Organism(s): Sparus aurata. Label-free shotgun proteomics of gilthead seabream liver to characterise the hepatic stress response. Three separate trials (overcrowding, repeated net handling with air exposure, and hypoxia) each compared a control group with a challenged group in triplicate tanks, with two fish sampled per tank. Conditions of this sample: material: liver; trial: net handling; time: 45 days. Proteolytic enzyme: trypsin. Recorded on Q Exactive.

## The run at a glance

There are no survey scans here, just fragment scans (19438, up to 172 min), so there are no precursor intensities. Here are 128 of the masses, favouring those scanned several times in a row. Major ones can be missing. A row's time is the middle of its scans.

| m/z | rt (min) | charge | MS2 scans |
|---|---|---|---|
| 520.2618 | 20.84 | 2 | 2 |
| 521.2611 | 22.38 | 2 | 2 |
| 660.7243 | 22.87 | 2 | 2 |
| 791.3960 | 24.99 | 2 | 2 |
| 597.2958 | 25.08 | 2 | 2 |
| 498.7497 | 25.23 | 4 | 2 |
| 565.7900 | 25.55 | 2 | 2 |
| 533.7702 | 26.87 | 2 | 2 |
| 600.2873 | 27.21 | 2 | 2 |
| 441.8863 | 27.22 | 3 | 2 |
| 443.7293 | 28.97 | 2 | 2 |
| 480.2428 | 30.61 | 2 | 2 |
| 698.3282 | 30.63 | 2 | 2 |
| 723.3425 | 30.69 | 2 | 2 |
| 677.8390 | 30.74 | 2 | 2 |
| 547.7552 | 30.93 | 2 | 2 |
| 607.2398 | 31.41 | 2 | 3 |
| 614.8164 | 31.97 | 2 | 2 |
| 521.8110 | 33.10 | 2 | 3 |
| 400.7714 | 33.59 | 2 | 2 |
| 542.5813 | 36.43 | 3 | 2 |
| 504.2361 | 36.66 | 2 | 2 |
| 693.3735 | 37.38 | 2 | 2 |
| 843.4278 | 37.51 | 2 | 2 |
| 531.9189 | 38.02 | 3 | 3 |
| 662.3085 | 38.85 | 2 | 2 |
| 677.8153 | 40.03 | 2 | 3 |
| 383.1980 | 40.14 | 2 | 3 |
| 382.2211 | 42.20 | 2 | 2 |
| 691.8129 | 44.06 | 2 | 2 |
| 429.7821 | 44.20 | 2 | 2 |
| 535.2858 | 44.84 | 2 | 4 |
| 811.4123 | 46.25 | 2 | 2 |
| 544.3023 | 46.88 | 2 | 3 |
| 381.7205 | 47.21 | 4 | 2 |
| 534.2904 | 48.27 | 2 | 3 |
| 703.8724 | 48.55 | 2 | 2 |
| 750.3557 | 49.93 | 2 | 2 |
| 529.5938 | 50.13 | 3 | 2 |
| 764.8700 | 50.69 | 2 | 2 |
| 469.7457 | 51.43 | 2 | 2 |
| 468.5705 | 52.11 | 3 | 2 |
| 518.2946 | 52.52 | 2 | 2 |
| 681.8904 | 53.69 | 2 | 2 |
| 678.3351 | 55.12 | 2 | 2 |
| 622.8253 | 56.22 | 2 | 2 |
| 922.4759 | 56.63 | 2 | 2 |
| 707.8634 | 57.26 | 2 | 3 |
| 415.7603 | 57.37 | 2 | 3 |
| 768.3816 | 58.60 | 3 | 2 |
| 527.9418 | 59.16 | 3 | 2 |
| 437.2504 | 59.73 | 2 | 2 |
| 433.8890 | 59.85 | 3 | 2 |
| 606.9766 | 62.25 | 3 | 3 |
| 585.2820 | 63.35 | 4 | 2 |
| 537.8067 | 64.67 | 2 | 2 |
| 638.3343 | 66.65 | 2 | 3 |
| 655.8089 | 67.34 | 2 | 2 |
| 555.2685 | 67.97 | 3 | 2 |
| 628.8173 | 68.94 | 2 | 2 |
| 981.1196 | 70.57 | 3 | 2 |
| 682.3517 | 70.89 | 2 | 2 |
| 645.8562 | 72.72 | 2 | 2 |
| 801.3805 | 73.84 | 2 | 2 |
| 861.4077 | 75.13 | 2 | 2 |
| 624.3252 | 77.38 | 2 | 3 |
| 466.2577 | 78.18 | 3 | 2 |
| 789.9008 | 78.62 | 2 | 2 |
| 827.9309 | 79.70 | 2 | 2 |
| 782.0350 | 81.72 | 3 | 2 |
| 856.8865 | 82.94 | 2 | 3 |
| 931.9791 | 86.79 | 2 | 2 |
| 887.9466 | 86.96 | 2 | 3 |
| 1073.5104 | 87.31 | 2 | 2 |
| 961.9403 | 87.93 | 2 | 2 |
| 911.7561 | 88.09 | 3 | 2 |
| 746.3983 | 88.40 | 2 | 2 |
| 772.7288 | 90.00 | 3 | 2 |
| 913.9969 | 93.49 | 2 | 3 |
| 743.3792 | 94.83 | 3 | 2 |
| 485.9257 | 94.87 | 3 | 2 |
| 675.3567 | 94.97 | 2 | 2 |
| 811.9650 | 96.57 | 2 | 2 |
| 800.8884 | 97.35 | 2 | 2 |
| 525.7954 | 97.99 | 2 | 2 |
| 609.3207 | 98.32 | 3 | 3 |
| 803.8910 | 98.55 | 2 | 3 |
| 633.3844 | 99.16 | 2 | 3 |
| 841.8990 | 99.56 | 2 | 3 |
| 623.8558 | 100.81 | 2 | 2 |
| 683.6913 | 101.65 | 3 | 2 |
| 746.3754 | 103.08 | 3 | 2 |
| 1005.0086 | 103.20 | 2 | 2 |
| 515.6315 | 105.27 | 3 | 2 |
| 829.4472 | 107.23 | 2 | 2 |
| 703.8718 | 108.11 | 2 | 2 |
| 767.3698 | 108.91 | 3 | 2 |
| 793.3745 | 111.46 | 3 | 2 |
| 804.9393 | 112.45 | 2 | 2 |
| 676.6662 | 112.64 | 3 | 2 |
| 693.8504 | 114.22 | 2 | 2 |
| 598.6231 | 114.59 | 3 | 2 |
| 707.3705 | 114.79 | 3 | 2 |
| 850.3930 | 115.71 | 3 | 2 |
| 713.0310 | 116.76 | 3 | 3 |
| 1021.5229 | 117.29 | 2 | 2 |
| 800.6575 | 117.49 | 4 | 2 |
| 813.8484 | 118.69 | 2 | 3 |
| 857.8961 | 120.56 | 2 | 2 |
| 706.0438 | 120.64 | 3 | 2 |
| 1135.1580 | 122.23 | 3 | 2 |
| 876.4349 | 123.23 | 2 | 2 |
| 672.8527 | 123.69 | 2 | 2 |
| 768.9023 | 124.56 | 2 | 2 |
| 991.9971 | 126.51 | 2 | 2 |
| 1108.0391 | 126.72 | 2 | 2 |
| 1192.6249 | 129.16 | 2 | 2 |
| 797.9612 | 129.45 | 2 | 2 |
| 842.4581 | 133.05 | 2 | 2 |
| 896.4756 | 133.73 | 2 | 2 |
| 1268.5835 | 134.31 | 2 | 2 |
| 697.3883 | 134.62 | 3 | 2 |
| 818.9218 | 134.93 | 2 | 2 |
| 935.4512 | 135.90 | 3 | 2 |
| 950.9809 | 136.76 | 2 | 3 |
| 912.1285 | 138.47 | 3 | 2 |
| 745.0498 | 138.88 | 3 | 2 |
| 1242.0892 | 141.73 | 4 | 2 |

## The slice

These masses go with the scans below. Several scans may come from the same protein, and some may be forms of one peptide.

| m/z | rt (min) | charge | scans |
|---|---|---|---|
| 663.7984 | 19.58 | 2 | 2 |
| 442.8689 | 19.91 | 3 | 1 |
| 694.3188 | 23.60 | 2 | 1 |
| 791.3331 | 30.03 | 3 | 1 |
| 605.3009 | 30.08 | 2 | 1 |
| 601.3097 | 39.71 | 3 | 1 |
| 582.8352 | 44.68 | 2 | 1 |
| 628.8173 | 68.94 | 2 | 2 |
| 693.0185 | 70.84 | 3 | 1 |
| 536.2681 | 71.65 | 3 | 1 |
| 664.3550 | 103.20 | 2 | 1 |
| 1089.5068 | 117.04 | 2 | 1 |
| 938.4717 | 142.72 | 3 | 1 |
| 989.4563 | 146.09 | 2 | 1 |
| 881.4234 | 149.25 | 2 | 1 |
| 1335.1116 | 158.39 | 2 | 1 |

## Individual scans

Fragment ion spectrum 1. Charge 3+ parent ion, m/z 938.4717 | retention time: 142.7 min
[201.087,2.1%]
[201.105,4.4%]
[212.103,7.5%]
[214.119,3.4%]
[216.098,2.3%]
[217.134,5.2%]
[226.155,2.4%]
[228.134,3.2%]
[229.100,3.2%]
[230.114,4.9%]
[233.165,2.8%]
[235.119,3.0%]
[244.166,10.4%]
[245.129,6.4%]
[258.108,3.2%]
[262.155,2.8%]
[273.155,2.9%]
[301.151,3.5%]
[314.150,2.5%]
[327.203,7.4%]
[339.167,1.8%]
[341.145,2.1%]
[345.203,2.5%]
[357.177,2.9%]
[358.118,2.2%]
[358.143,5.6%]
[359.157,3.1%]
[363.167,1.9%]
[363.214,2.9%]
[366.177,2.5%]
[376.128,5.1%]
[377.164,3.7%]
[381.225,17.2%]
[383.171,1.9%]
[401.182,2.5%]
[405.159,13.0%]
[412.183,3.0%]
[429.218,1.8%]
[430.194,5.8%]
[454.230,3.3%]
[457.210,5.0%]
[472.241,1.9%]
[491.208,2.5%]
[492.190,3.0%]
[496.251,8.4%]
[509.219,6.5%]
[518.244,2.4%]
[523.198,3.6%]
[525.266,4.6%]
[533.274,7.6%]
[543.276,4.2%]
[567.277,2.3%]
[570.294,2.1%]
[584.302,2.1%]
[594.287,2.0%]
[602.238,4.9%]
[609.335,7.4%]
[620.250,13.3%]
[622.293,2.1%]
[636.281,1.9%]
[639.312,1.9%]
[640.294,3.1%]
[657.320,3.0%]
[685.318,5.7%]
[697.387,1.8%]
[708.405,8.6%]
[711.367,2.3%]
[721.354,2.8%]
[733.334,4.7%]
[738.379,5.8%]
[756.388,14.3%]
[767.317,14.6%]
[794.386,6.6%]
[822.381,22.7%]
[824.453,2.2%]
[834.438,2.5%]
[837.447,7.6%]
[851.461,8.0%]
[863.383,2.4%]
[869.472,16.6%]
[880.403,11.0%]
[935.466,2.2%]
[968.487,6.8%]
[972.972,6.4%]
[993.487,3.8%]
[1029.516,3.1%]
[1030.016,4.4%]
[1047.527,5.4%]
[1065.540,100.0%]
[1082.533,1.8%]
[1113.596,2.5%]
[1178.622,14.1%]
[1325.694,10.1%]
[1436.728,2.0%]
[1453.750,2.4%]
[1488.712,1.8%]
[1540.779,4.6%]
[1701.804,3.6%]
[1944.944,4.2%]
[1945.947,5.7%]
Fragment ions: 244.166: y2; 381.225: y3; 496.251: y4; 609.335: y5; 708.405: y6; 837.447: y7; 968.487: y8; 1065.540: y9; 533.274: y9 2+; 1178.622: y10; 1325.694: y11; 1453.750: y12; 1540.779: y13; 1944.944: y16; 972.972: y16 2+; 1029.516: y17 2+; 230.114: b3; 301.151: b4; 430.194: b5; 543.276: b6; 657.320: b7; 756.388: b8; 869.472: b9; 1113.596: b11; 1488.712: b14; 226.155: y2-H2O; 363.214: y3-H2O; 1047.527: y9-H2O; 1436.728: y12-NH3; 212.103: b3-H2O; 412.183: b5-H2O; 525.266: b6-H2O; 639.312: b7-H2O; 640.294: b7-NH3; 738.379: b8-H2O; 851.461: b9-H2O; 273.155: a4; 201.087: int. AE; 201.105: int. PM-CO; 214.119: int. NV; 216.098: int. SQ; 217.134: int. PF-CO; 228.134: int. LN; 229.100: int. PM; 235.119: int. HP; 245.129: int. PF; 258.108: int. GAE; 327.203: int. LNV; 339.167: int. ELN-H2O; 357.177: int. ELN; 358.118: int. C[Carbamidomethyl]SQ-H2O; 358.143: int. PME; 359.157: int. TGAE; 363.167: int. SQF; 366.177: int. IDH; 376.128: int. C[Carbamidomethyl]SQ; 405.159: int. PFC[Carbamidomethyl]; 457.210: int. PMEV; 492.190: int. PFC[Carbamidomethyl]S; 518.244: int. LPFC[Carbamidomethyl]; 523.198: int. FC[Carbamidomethyl]SQ; 570.294: int. PMEVI; 620.250: int. PFC[Carbamidomethyl]SQ; 685.318: int. PMEVID; 767.317: int. PFC[Carbamidomethyl]SQF; 1030.016: y17 2+ isotope; 1945.947: y16 isotope
Top candidate: ATGAELNVLPFC[Carbamidomethyl]SQFIPMEVIDHPK [very strong, 99%]
From: Aldehyde dehydrogenase 1 family member L1 (ALDH1L1, A0A671UEE5)

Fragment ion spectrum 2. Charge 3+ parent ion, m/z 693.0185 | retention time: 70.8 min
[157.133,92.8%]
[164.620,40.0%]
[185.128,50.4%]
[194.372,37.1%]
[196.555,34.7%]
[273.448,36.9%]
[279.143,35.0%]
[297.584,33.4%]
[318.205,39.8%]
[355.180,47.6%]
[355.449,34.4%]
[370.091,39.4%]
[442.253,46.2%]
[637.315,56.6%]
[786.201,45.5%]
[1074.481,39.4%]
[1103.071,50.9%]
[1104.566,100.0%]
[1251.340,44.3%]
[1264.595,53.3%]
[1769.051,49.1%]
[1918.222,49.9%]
Fragment ions: 637.315: y5; 1104.566: y9; 1264.595: y10; 185.128: b2; 157.133: a2; 355.180: int. PWA
Top candidate: AISQSGVAVC[Carbamidomethyl]PWAINHNPR [weak, 60%]
From: Carboxylic ester hydrolase (CEL, A0A671YWI1), if the peptide is right

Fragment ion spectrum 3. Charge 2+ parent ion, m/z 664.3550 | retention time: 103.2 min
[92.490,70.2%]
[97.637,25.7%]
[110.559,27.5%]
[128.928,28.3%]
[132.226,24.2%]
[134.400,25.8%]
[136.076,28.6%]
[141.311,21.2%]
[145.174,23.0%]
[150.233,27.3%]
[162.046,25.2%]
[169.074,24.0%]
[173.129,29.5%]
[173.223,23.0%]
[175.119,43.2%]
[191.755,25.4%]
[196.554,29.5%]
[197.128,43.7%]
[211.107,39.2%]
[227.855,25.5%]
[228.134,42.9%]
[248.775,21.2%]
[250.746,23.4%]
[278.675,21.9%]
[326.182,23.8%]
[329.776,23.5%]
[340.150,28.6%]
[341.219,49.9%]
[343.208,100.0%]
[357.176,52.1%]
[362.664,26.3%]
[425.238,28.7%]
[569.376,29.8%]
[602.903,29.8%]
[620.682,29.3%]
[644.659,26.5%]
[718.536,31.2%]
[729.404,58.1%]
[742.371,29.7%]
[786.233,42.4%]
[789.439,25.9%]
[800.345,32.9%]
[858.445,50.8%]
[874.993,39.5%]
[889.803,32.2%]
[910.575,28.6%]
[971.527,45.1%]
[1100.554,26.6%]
Fragment ions: 175.119: y1; 343.208: y3; 569.376: y5; 729.404: y6; 858.445: y7; 971.527: y8; 228.134: b2; 357.176: b3; 326.182: y3-NH3; 211.107: b2-NH3; 340.150: b3-NH3
Top candidate: LNELEC[Carbamidomethyl]LLPAR [very strong, 99%]
From: DnaJ homolog subfamily A member 2 (DNAJA2, A0A671VM37)

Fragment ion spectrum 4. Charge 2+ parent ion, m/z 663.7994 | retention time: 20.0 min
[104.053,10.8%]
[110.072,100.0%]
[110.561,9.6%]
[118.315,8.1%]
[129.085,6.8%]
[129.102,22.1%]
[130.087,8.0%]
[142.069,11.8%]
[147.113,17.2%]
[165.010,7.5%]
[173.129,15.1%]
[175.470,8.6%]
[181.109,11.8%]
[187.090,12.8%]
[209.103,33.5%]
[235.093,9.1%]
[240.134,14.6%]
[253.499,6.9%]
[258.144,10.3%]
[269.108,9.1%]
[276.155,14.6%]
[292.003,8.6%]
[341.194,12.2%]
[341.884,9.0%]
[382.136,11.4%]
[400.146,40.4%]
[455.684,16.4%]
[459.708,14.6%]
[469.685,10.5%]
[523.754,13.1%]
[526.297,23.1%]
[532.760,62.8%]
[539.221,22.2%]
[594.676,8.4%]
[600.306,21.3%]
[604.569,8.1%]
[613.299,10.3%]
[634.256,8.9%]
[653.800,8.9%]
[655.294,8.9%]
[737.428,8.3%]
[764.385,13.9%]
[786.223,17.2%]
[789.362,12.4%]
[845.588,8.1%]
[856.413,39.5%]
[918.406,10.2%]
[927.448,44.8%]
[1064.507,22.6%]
Fragment ions: 147.113: y1; 276.155: y2; 526.297: y4; 856.413: y7; 927.448: y8; 1064.507: y9; 532.760: y9 2+; 400.146: b3; 469.685: b8 2+; 129.102: y1-H2O; 130.087: y1-NH3; 258.144: y2-H2O; 523.754: y9-H2O 2+; 382.136: b3-H2O; 235.093: a2; 655.294: parent-NH3 2+; 181.109: int. HA-CO; 209.103: int. HA; 269.108: int. MH; 104.053: Imm-M; 110.072: Imm-H
Top candidate: MMHASQDHLEK [very strong, 99%]
From: Nucleoside diphosphate kinase (LOC115571334, A0A671VSM6)

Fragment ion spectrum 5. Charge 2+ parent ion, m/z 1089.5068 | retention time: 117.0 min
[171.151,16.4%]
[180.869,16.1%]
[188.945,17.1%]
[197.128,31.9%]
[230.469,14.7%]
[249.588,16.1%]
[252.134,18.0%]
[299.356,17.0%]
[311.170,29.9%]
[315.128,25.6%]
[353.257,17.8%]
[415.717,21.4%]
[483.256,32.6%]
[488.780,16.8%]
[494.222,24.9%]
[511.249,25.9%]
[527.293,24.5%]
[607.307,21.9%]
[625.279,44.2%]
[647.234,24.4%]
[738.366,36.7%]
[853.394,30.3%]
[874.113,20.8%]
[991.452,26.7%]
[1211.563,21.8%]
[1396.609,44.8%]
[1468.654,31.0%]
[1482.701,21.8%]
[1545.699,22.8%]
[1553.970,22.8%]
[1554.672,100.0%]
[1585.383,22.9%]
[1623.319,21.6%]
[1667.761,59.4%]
Fragment ions: 625.279: y5; 738.366: y6; 853.394: y7; 1396.609: y12; 1554.672: y14; 1667.761: y15; 315.128: b3; 511.249: b5; 494.222: b5-NH3; 607.307: b6-NH3; 483.256: a5; 197.128: int. PV; 311.170: int. NPV
Top candidate: AENPVISADAEEVDLTDFDK [strong, 90%]
From: DnaJ homolog subfamily A member 2 (DNAJA2, A0A671VM37)

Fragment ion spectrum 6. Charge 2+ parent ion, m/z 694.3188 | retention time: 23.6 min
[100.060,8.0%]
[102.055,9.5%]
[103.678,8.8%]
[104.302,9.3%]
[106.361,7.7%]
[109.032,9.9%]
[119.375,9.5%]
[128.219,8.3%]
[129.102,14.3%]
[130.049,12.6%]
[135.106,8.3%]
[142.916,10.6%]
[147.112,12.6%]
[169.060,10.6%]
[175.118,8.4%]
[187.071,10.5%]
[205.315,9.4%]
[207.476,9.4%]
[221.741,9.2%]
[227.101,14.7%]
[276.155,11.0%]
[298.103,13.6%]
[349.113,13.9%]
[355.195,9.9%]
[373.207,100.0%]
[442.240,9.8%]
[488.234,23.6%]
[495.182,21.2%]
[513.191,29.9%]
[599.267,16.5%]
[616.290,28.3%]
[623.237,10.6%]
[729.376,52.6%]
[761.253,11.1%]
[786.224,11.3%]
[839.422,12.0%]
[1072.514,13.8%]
Fragment ions: 147.112: y1; 276.155: y2; 373.207: y3; 488.234: y4; 616.290: y5; 729.376: y6; 1072.514: y9; 187.071: b2; 129.102: y1-H2O; 355.195: y3-H2O; 599.267: y5-NH3; 839.422: y7-H2O; 169.060: b2-H2O; 298.103: b3-H2O; 513.191: b5-H2O; 102.055: a1; 227.101: int. PE
Top candidate: EGENTQIQDPEK [very strong, 99%]
From: Mitochondrial nucleoid factor 1 (UQCC2, A0A2D1CMA9)

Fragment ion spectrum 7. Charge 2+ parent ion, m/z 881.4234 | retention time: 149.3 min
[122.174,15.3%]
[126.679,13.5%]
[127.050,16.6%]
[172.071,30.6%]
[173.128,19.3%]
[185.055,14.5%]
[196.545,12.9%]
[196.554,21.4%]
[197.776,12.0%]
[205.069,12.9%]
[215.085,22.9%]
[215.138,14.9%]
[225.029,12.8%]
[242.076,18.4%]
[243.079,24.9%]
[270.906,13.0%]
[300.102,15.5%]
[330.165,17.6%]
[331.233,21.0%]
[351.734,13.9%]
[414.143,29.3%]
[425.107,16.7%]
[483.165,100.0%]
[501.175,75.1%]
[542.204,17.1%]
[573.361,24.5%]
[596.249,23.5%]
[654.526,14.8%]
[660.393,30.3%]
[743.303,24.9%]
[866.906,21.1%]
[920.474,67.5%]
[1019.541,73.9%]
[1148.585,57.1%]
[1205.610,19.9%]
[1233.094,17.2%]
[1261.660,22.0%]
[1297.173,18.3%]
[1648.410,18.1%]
Fragment ions: 331.233: y3; 573.361: y5; 660.393: y6; 920.474: y8; 1019.541: y9; 1148.585: y10; 1261.660: y11; 243.079: b2; 300.102: b3; 414.143: b4; 501.175: b5; 743.303: b7; 483.165: b5-H2O; 596.249: b6-H2O; 215.085: a2; 172.071: int. GN; 330.165: int. SLE
Top candidate: C[Pyro-carbamidomethyl]VGNSLEVMESLEALK [moderate, 75%]
From: Thymidine phosphorylase (TYMP, A0A671W724), if the peptide is right

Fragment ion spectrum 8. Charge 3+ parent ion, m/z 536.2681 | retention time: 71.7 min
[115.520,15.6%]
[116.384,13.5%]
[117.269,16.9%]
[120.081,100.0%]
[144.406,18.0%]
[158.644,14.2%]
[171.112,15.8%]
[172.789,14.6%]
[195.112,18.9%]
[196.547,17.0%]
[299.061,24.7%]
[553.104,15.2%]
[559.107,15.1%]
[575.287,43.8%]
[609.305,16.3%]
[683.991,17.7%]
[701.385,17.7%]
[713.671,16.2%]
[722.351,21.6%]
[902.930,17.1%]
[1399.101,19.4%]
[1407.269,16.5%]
Fragment ions: 575.287: y5; 722.351: y6; 171.112: b2; 609.305: y11-H2O 2+; 195.112: int. PP; 120.081: Imm-F
Top candidate: VASNPPAFTFGQTNR [weak, 60%]
From: Eukaryotic translation elongation factor 1 gamma (EEF1G, A0A671VRJ6), if the peptide is right

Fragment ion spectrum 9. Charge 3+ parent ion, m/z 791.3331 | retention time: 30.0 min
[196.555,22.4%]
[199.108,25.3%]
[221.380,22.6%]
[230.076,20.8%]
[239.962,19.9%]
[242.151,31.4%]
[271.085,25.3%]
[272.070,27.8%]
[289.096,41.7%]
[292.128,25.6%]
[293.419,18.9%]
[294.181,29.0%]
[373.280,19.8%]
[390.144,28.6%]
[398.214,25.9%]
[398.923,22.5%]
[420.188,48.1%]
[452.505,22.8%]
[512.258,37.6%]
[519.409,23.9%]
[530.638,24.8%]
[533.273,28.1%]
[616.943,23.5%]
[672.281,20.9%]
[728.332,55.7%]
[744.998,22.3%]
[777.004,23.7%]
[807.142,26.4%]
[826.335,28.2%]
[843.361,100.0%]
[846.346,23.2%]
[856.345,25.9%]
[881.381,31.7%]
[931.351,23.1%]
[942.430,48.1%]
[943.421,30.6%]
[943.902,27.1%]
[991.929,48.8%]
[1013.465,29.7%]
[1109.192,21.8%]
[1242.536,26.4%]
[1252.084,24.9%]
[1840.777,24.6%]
Fragment ions: 398.214: y3; 512.258: y4; 728.332: y6; 843.361: y7; 942.430: y8; 1013.465: y9; 1242.536: y11; 991.929: y18 2+; 289.096: b2; 390.144: b3; 826.335: y7-NH3; 271.085: b2-H2O; 272.070: b2-NH3; 881.381: b8-H2O; 199.108: int. TP; 230.076: int. DN; 294.181: int. PPV
Top candidate: QC[Carbamidomethyl]TPPVTDAC[Carbamidomethyl]DNAVDTDNHNK [very strong, 99%]
From: Plexin b2a, tandem duplicate 1 (PLXNB2, A0A671Y1Q8)

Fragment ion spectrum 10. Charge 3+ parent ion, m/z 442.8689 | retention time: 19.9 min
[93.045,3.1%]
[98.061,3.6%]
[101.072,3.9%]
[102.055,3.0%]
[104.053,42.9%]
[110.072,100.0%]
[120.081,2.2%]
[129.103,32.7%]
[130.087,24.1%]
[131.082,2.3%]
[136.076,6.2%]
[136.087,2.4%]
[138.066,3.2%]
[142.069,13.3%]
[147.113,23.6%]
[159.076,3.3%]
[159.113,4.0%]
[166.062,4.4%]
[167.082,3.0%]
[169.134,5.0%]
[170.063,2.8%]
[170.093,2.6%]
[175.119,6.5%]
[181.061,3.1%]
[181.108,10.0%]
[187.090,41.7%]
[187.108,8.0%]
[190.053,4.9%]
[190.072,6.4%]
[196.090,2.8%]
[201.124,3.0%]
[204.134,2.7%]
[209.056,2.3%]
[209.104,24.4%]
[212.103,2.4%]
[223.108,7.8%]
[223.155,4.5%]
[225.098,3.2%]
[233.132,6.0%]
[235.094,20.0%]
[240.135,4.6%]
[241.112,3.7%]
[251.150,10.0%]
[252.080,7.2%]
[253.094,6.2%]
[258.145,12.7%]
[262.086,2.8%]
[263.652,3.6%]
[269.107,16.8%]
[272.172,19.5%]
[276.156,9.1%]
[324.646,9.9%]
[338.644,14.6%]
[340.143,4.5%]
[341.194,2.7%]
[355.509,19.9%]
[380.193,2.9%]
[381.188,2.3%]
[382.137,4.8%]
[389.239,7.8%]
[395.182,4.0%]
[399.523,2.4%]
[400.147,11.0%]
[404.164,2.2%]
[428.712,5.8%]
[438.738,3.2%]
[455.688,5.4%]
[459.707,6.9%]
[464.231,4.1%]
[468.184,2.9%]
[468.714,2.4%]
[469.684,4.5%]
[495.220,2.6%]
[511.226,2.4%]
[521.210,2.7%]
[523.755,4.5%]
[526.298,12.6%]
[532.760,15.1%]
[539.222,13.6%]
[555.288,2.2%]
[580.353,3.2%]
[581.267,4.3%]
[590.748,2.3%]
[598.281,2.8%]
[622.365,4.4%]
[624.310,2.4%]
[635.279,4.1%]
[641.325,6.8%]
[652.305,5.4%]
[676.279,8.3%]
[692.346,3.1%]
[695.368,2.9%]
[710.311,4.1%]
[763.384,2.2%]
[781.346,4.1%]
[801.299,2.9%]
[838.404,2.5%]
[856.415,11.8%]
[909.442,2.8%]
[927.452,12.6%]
Same neutral mass as scan 4, at another charge and at about the same time. Recurring here: that scan's b3, b8 2+, y1, y2, y4, y7, y8 and y9 2+.
Fragment ions: 147.113: y1; 276.156: y2; 389.239: y3; 526.298: y4; 263.652: y4 2+; 641.325: y5; 856.415: y7; 428.712: y7 2+; 927.452: y8; 464.231: y8 2+; 532.760: y9 2+; 355.509: y9 3+; 598.281: y10 2+; 400.147: b3; 801.299: b7; 469.684: b8 2+; 590.748: b10 2+; 129.103: y1-H2O; 130.087: y1-NH3; 258.145: y2-H2O; 838.404: y7-H2O; 909.442: y8-H2O; 523.755: y9-H2O 2+; 382.137: b3-H2O; 235.094: a2; 131.082: int. AS-CO; 159.076: int. AS; 181.108: int. HA-CO; 209.104: int. HA; 223.155: int. HL-CO; 225.098: int. DH-CO; 241.112: int. MH-CO; 251.150: int. HL; 253.094: int. DH; 269.107: int. MH; 340.143: int. MHA; 380.193: int. HLE; 468.184: int. SQDH; 495.220: int. DHLE; 101.072: Imm-Q; 102.055: Imm-E; 104.053: Imm-M; 110.072: Imm-H
Top candidate: MMHASQDHLEK [very strong, 99%]
From: Nucleoside diphosphate kinase (LOC115571334, A0A671VSM6)

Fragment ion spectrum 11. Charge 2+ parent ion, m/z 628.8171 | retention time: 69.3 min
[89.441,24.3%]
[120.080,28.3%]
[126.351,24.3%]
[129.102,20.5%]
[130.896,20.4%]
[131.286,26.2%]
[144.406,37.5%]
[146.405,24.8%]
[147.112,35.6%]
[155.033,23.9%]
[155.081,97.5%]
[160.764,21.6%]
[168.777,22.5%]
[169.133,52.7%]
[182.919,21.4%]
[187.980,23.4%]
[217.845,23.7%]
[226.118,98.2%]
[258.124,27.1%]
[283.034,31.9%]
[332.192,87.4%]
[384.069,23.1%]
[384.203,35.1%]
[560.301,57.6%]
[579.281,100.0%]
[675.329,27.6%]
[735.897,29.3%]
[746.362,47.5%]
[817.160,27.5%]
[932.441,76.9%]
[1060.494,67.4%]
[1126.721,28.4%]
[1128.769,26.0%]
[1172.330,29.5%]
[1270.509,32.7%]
Fragment ions: 147.112: y1; 332.192: y3; 560.301: y5; 675.329: y6; 746.362: y7; 932.441: y8; 1060.494: y10; 579.281: y11 2+; 129.102: y1-H2O; 169.133: a2; 226.118: int. PGA
Top candidate: VPGAWADIDGQK [very strong, 99%]
From: Aldehyde dehydrogenase 1 family member L1 (ALDH1L1, A0A671UEE5)

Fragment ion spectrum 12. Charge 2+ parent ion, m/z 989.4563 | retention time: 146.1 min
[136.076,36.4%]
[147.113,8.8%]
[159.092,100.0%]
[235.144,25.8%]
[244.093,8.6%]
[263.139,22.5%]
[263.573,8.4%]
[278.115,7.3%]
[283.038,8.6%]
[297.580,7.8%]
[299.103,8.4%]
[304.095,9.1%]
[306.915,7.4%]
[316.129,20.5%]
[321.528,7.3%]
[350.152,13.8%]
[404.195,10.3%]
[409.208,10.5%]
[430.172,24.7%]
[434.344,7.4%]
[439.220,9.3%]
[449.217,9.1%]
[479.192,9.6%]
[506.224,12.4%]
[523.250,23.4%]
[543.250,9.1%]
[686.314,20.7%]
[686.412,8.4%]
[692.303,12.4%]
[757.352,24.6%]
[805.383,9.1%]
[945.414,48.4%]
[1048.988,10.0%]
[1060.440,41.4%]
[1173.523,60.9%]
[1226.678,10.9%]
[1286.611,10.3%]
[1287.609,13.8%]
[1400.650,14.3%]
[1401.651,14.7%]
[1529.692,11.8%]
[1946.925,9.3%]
Fragment ions: 147.113: y1; 409.208: y3; 523.250: y4; 686.314: y5; 757.352: y6; 945.414: y8; 1060.440: y9; 1173.523: y10; 1286.611: y11; 1400.650: y12; 1529.692: y13; 263.139: b2; 449.217: b3; 692.303: b5; 805.383: b6; 506.224: y4-NH3; 235.144: a2; 244.093: int. EN; 278.115: int. YN; 304.095: int. DGM; 316.129: int. WE; 350.152: int. YW; 430.172: int. WEN; 479.192: int. YWE; 136.076: Imm-Y; 159.092: Imm-W; 1287.609: y11 isotope; 1401.651: y12 isotope
Top candidate: VYWENIIDGMAYNFDK [very strong, 99%]
From: Metalloendopeptidase (LOC115580127, A0A671UHR6)

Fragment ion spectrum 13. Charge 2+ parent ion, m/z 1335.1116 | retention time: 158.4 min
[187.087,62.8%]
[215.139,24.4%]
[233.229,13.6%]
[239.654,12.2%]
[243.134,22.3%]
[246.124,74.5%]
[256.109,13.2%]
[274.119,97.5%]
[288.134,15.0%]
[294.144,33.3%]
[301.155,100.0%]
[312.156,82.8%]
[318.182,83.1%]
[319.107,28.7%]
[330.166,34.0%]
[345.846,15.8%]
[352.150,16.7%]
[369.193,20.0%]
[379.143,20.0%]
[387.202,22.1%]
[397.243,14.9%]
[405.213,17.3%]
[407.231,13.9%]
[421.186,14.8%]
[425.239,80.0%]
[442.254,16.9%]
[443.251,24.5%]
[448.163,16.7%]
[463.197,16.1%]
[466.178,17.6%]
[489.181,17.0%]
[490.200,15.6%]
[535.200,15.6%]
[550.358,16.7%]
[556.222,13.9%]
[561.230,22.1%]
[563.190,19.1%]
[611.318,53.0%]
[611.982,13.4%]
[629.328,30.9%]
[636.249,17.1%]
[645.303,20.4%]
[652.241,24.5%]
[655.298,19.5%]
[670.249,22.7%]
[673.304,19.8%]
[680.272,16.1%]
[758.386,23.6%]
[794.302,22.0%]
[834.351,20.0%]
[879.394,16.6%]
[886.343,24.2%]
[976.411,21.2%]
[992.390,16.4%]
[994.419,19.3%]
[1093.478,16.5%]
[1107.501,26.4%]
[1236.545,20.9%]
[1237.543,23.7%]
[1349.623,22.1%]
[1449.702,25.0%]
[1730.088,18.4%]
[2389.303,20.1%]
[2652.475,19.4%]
Fragment ions: 318.182: y2; 405.213: y3; 243.134: b2; 330.166: b3; 443.251: b4; 629.328: b5; 1107.501: b9; 1236.545: b10; 1349.623: b11; 387.202: y3-H2O; 312.156: b3-H2O; 425.239: b4-H2O; 611.318: b5-H2O; 758.386: b6-H2O; 215.139: a2; 319.107: int. SC[Carbamidomethyl]A; 352.150: int. SYT; 379.143: int. C[Carbamidomethyl]AF; 421.186: int. FSW; 466.178: int. SC[Carbamidomethyl]AF; 1237.543: b10 isotope
Top candidate: EISLWFTDDELVSYTSC[Carbamidomethyl]AFSWL [strong, 90%]
From: Nucleoside diphosphate kinase (LOC115571334, A0A671VSM6)

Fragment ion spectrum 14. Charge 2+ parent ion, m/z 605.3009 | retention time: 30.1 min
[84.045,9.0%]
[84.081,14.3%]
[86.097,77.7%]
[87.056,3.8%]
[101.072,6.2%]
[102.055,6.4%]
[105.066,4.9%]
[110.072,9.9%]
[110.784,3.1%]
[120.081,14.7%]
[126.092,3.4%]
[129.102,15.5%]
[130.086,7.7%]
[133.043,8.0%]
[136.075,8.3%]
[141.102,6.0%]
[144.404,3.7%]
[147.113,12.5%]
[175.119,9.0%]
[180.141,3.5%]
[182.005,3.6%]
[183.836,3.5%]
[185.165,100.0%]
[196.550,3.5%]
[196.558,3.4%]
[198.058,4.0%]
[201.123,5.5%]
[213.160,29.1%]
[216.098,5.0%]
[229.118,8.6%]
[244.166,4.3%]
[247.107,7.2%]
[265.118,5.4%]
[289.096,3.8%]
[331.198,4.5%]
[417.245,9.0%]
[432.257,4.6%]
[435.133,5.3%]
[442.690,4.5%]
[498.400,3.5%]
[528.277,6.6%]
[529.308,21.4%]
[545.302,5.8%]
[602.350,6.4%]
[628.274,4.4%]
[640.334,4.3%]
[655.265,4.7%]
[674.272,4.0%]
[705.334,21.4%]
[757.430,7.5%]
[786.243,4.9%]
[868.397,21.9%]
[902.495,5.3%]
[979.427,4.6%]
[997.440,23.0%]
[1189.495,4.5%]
Fragment ions: 147.113: y1; 417.245: y4; 545.302: y5; 705.334: y6; 868.397: y7; 997.440: y8; 213.160: b2; 129.102: y1-H2O; 130.086: y1-NH3; 528.277: y5-NH3; 979.427: y8-H2O; 185.165: a2; 201.123: int. VE-CO; 229.118: int. VE; 289.096: int. C[Carbamidomethyl]Q; 84.045: Imm-E-H2O; 84.081: Imm-K-NH3; 86.097: Imm-L/I; 87.056: Imm-N; 101.072: Imm-Q; 102.055: Imm-E; 133.043: Imm-C(cam); 136.075: Imm-Y
Top candidate: LVEYC[Carbamidomethyl]QNGVK [very strong, 99%]
From: Aldehyde dehydrogenase 1 family member L1 (ALDH1L1, A0A671UEE5)

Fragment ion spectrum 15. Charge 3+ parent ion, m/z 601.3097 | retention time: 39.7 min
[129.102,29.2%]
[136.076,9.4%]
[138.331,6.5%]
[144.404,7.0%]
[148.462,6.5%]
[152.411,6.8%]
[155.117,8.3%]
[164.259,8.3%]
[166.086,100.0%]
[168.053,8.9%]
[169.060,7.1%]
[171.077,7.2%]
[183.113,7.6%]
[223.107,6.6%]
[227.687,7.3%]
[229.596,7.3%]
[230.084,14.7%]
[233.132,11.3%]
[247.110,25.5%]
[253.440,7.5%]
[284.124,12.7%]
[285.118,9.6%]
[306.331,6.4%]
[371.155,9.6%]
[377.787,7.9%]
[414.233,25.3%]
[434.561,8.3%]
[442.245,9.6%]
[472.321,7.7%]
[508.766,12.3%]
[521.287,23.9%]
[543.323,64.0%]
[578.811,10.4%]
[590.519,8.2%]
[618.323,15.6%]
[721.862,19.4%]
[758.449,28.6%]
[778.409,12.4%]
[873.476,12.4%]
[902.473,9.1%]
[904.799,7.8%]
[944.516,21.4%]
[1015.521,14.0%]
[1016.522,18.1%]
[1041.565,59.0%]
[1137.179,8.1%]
Fragment ions: 543.323: y5; 758.449: y7; 873.476: y8; 944.516: y9; 1041.565: y10; 521.287: y10 2+; 721.862: y14 2+; 778.409: y15 2+; 247.110: b2; 183.113: b2-CH4SO; 284.124: int. PAD; 371.155: int. PADS
Top candidate: VM[Oxidation]LGETNPADSKPGTIR [strong, 90%]
From: Nucleoside diphosphate kinase (LOC115571334, A0A671VSM6)

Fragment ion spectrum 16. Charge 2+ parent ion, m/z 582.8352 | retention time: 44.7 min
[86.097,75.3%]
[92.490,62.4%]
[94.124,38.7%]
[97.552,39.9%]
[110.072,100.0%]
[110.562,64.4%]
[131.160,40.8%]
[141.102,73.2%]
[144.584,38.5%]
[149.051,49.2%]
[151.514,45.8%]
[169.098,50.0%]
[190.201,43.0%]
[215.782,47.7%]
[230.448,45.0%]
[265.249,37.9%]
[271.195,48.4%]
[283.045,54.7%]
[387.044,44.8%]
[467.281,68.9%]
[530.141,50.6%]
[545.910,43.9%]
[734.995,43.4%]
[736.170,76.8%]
Fragment ions: 169.098: b2; 141.102: a2; 86.097: Imm-L/I
Top candidate: APPSELQPVVK [weak, 60%]
From: Translation initiation factor eIF2B subunit delta (EIF2B4, A0A671V5J2), if the peptide is right

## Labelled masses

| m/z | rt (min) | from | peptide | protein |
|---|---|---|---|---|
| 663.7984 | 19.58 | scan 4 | MMHASQDHLEK | Nucleoside diphosphate kinase (A0A671VSM6) |
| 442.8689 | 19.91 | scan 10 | MMHASQDHLEK | Nucleoside diphosphate kinase (A0A671VSM6) |
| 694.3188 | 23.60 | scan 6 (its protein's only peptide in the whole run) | EGENTQIQDPEK | UQCC2 (rests on one peptide) |
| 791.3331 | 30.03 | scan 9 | QC[Carbamidomethyl]TPPVTDAC[Carbamidomethyl]DNAVDTDNHNK | PLXNB2 |
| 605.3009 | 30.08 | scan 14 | LVEYC[Carbamidomethyl]QNGVK | ALDH1L1 |
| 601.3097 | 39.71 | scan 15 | VM[Oxidation]LGETNPADSKPGTIR | Nucleoside diphosphate kinase (A0A671VSM6) |
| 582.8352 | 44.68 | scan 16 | APPSELQPVVK (uncertain) | EIF2B4, if the peptide is right |
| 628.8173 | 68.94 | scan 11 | VPGAWADIDGQK | ALDH1L1 |
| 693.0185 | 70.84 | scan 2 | AISQSGVAVC[Carbamidomethyl]PWAINHNPR (uncertain) | CEL, if the peptide is right |
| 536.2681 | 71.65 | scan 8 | VASNPPAFTFGQTNR (uncertain) | EEF1G, if the peptide is right |
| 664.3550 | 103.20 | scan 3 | LNELEC[Carbamidomethyl]LLPAR | DNAJA2 |
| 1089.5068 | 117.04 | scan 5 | AENPVISADAEEVDLTDFDK | DNAJA2 |
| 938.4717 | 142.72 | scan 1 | ATGAELNVLPFC[Carbamidomethyl]SQFIPMEVIDHPK | ALDH1L1 |
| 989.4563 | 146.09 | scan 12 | VYWENIIDGMAYNFDK | Metalloendopeptidase (A0A671UHR6) |
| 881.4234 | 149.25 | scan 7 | C[Pyro-carbamidomethyl]VGNSLEVMESLEALK (uncertain) | TYMP, if the peptide is right |
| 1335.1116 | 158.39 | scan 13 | EISLWFTDDELVSYTSC[Carbamidomethyl]AFSWL | Nucleoside diphosphate kinase (A0A671VSM6) |

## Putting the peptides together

- Scans 1, 11 and 14: 3 peptides of Aldehyde dehydrogenase 1 family member L1 (ALDH1L1, A0A671UEE5). These scans cover residues 95-119, 250-261 and 806-815 of its 950 residues.
- Scans 3 and 5: 2 peptides of DnaJ homolog subfamily A member 2 (DNAJA2, A0A671VM37). These scans cover residues 366-396 of its 429 residues.
- Scans 4, 10, 13 and 15: 3 peptides of Nucleoside diphosphate kinase (LOC115571334, A0A671VSM6). These scans cover residues 63-73, 112-128 and 152-173 of its 174 residues.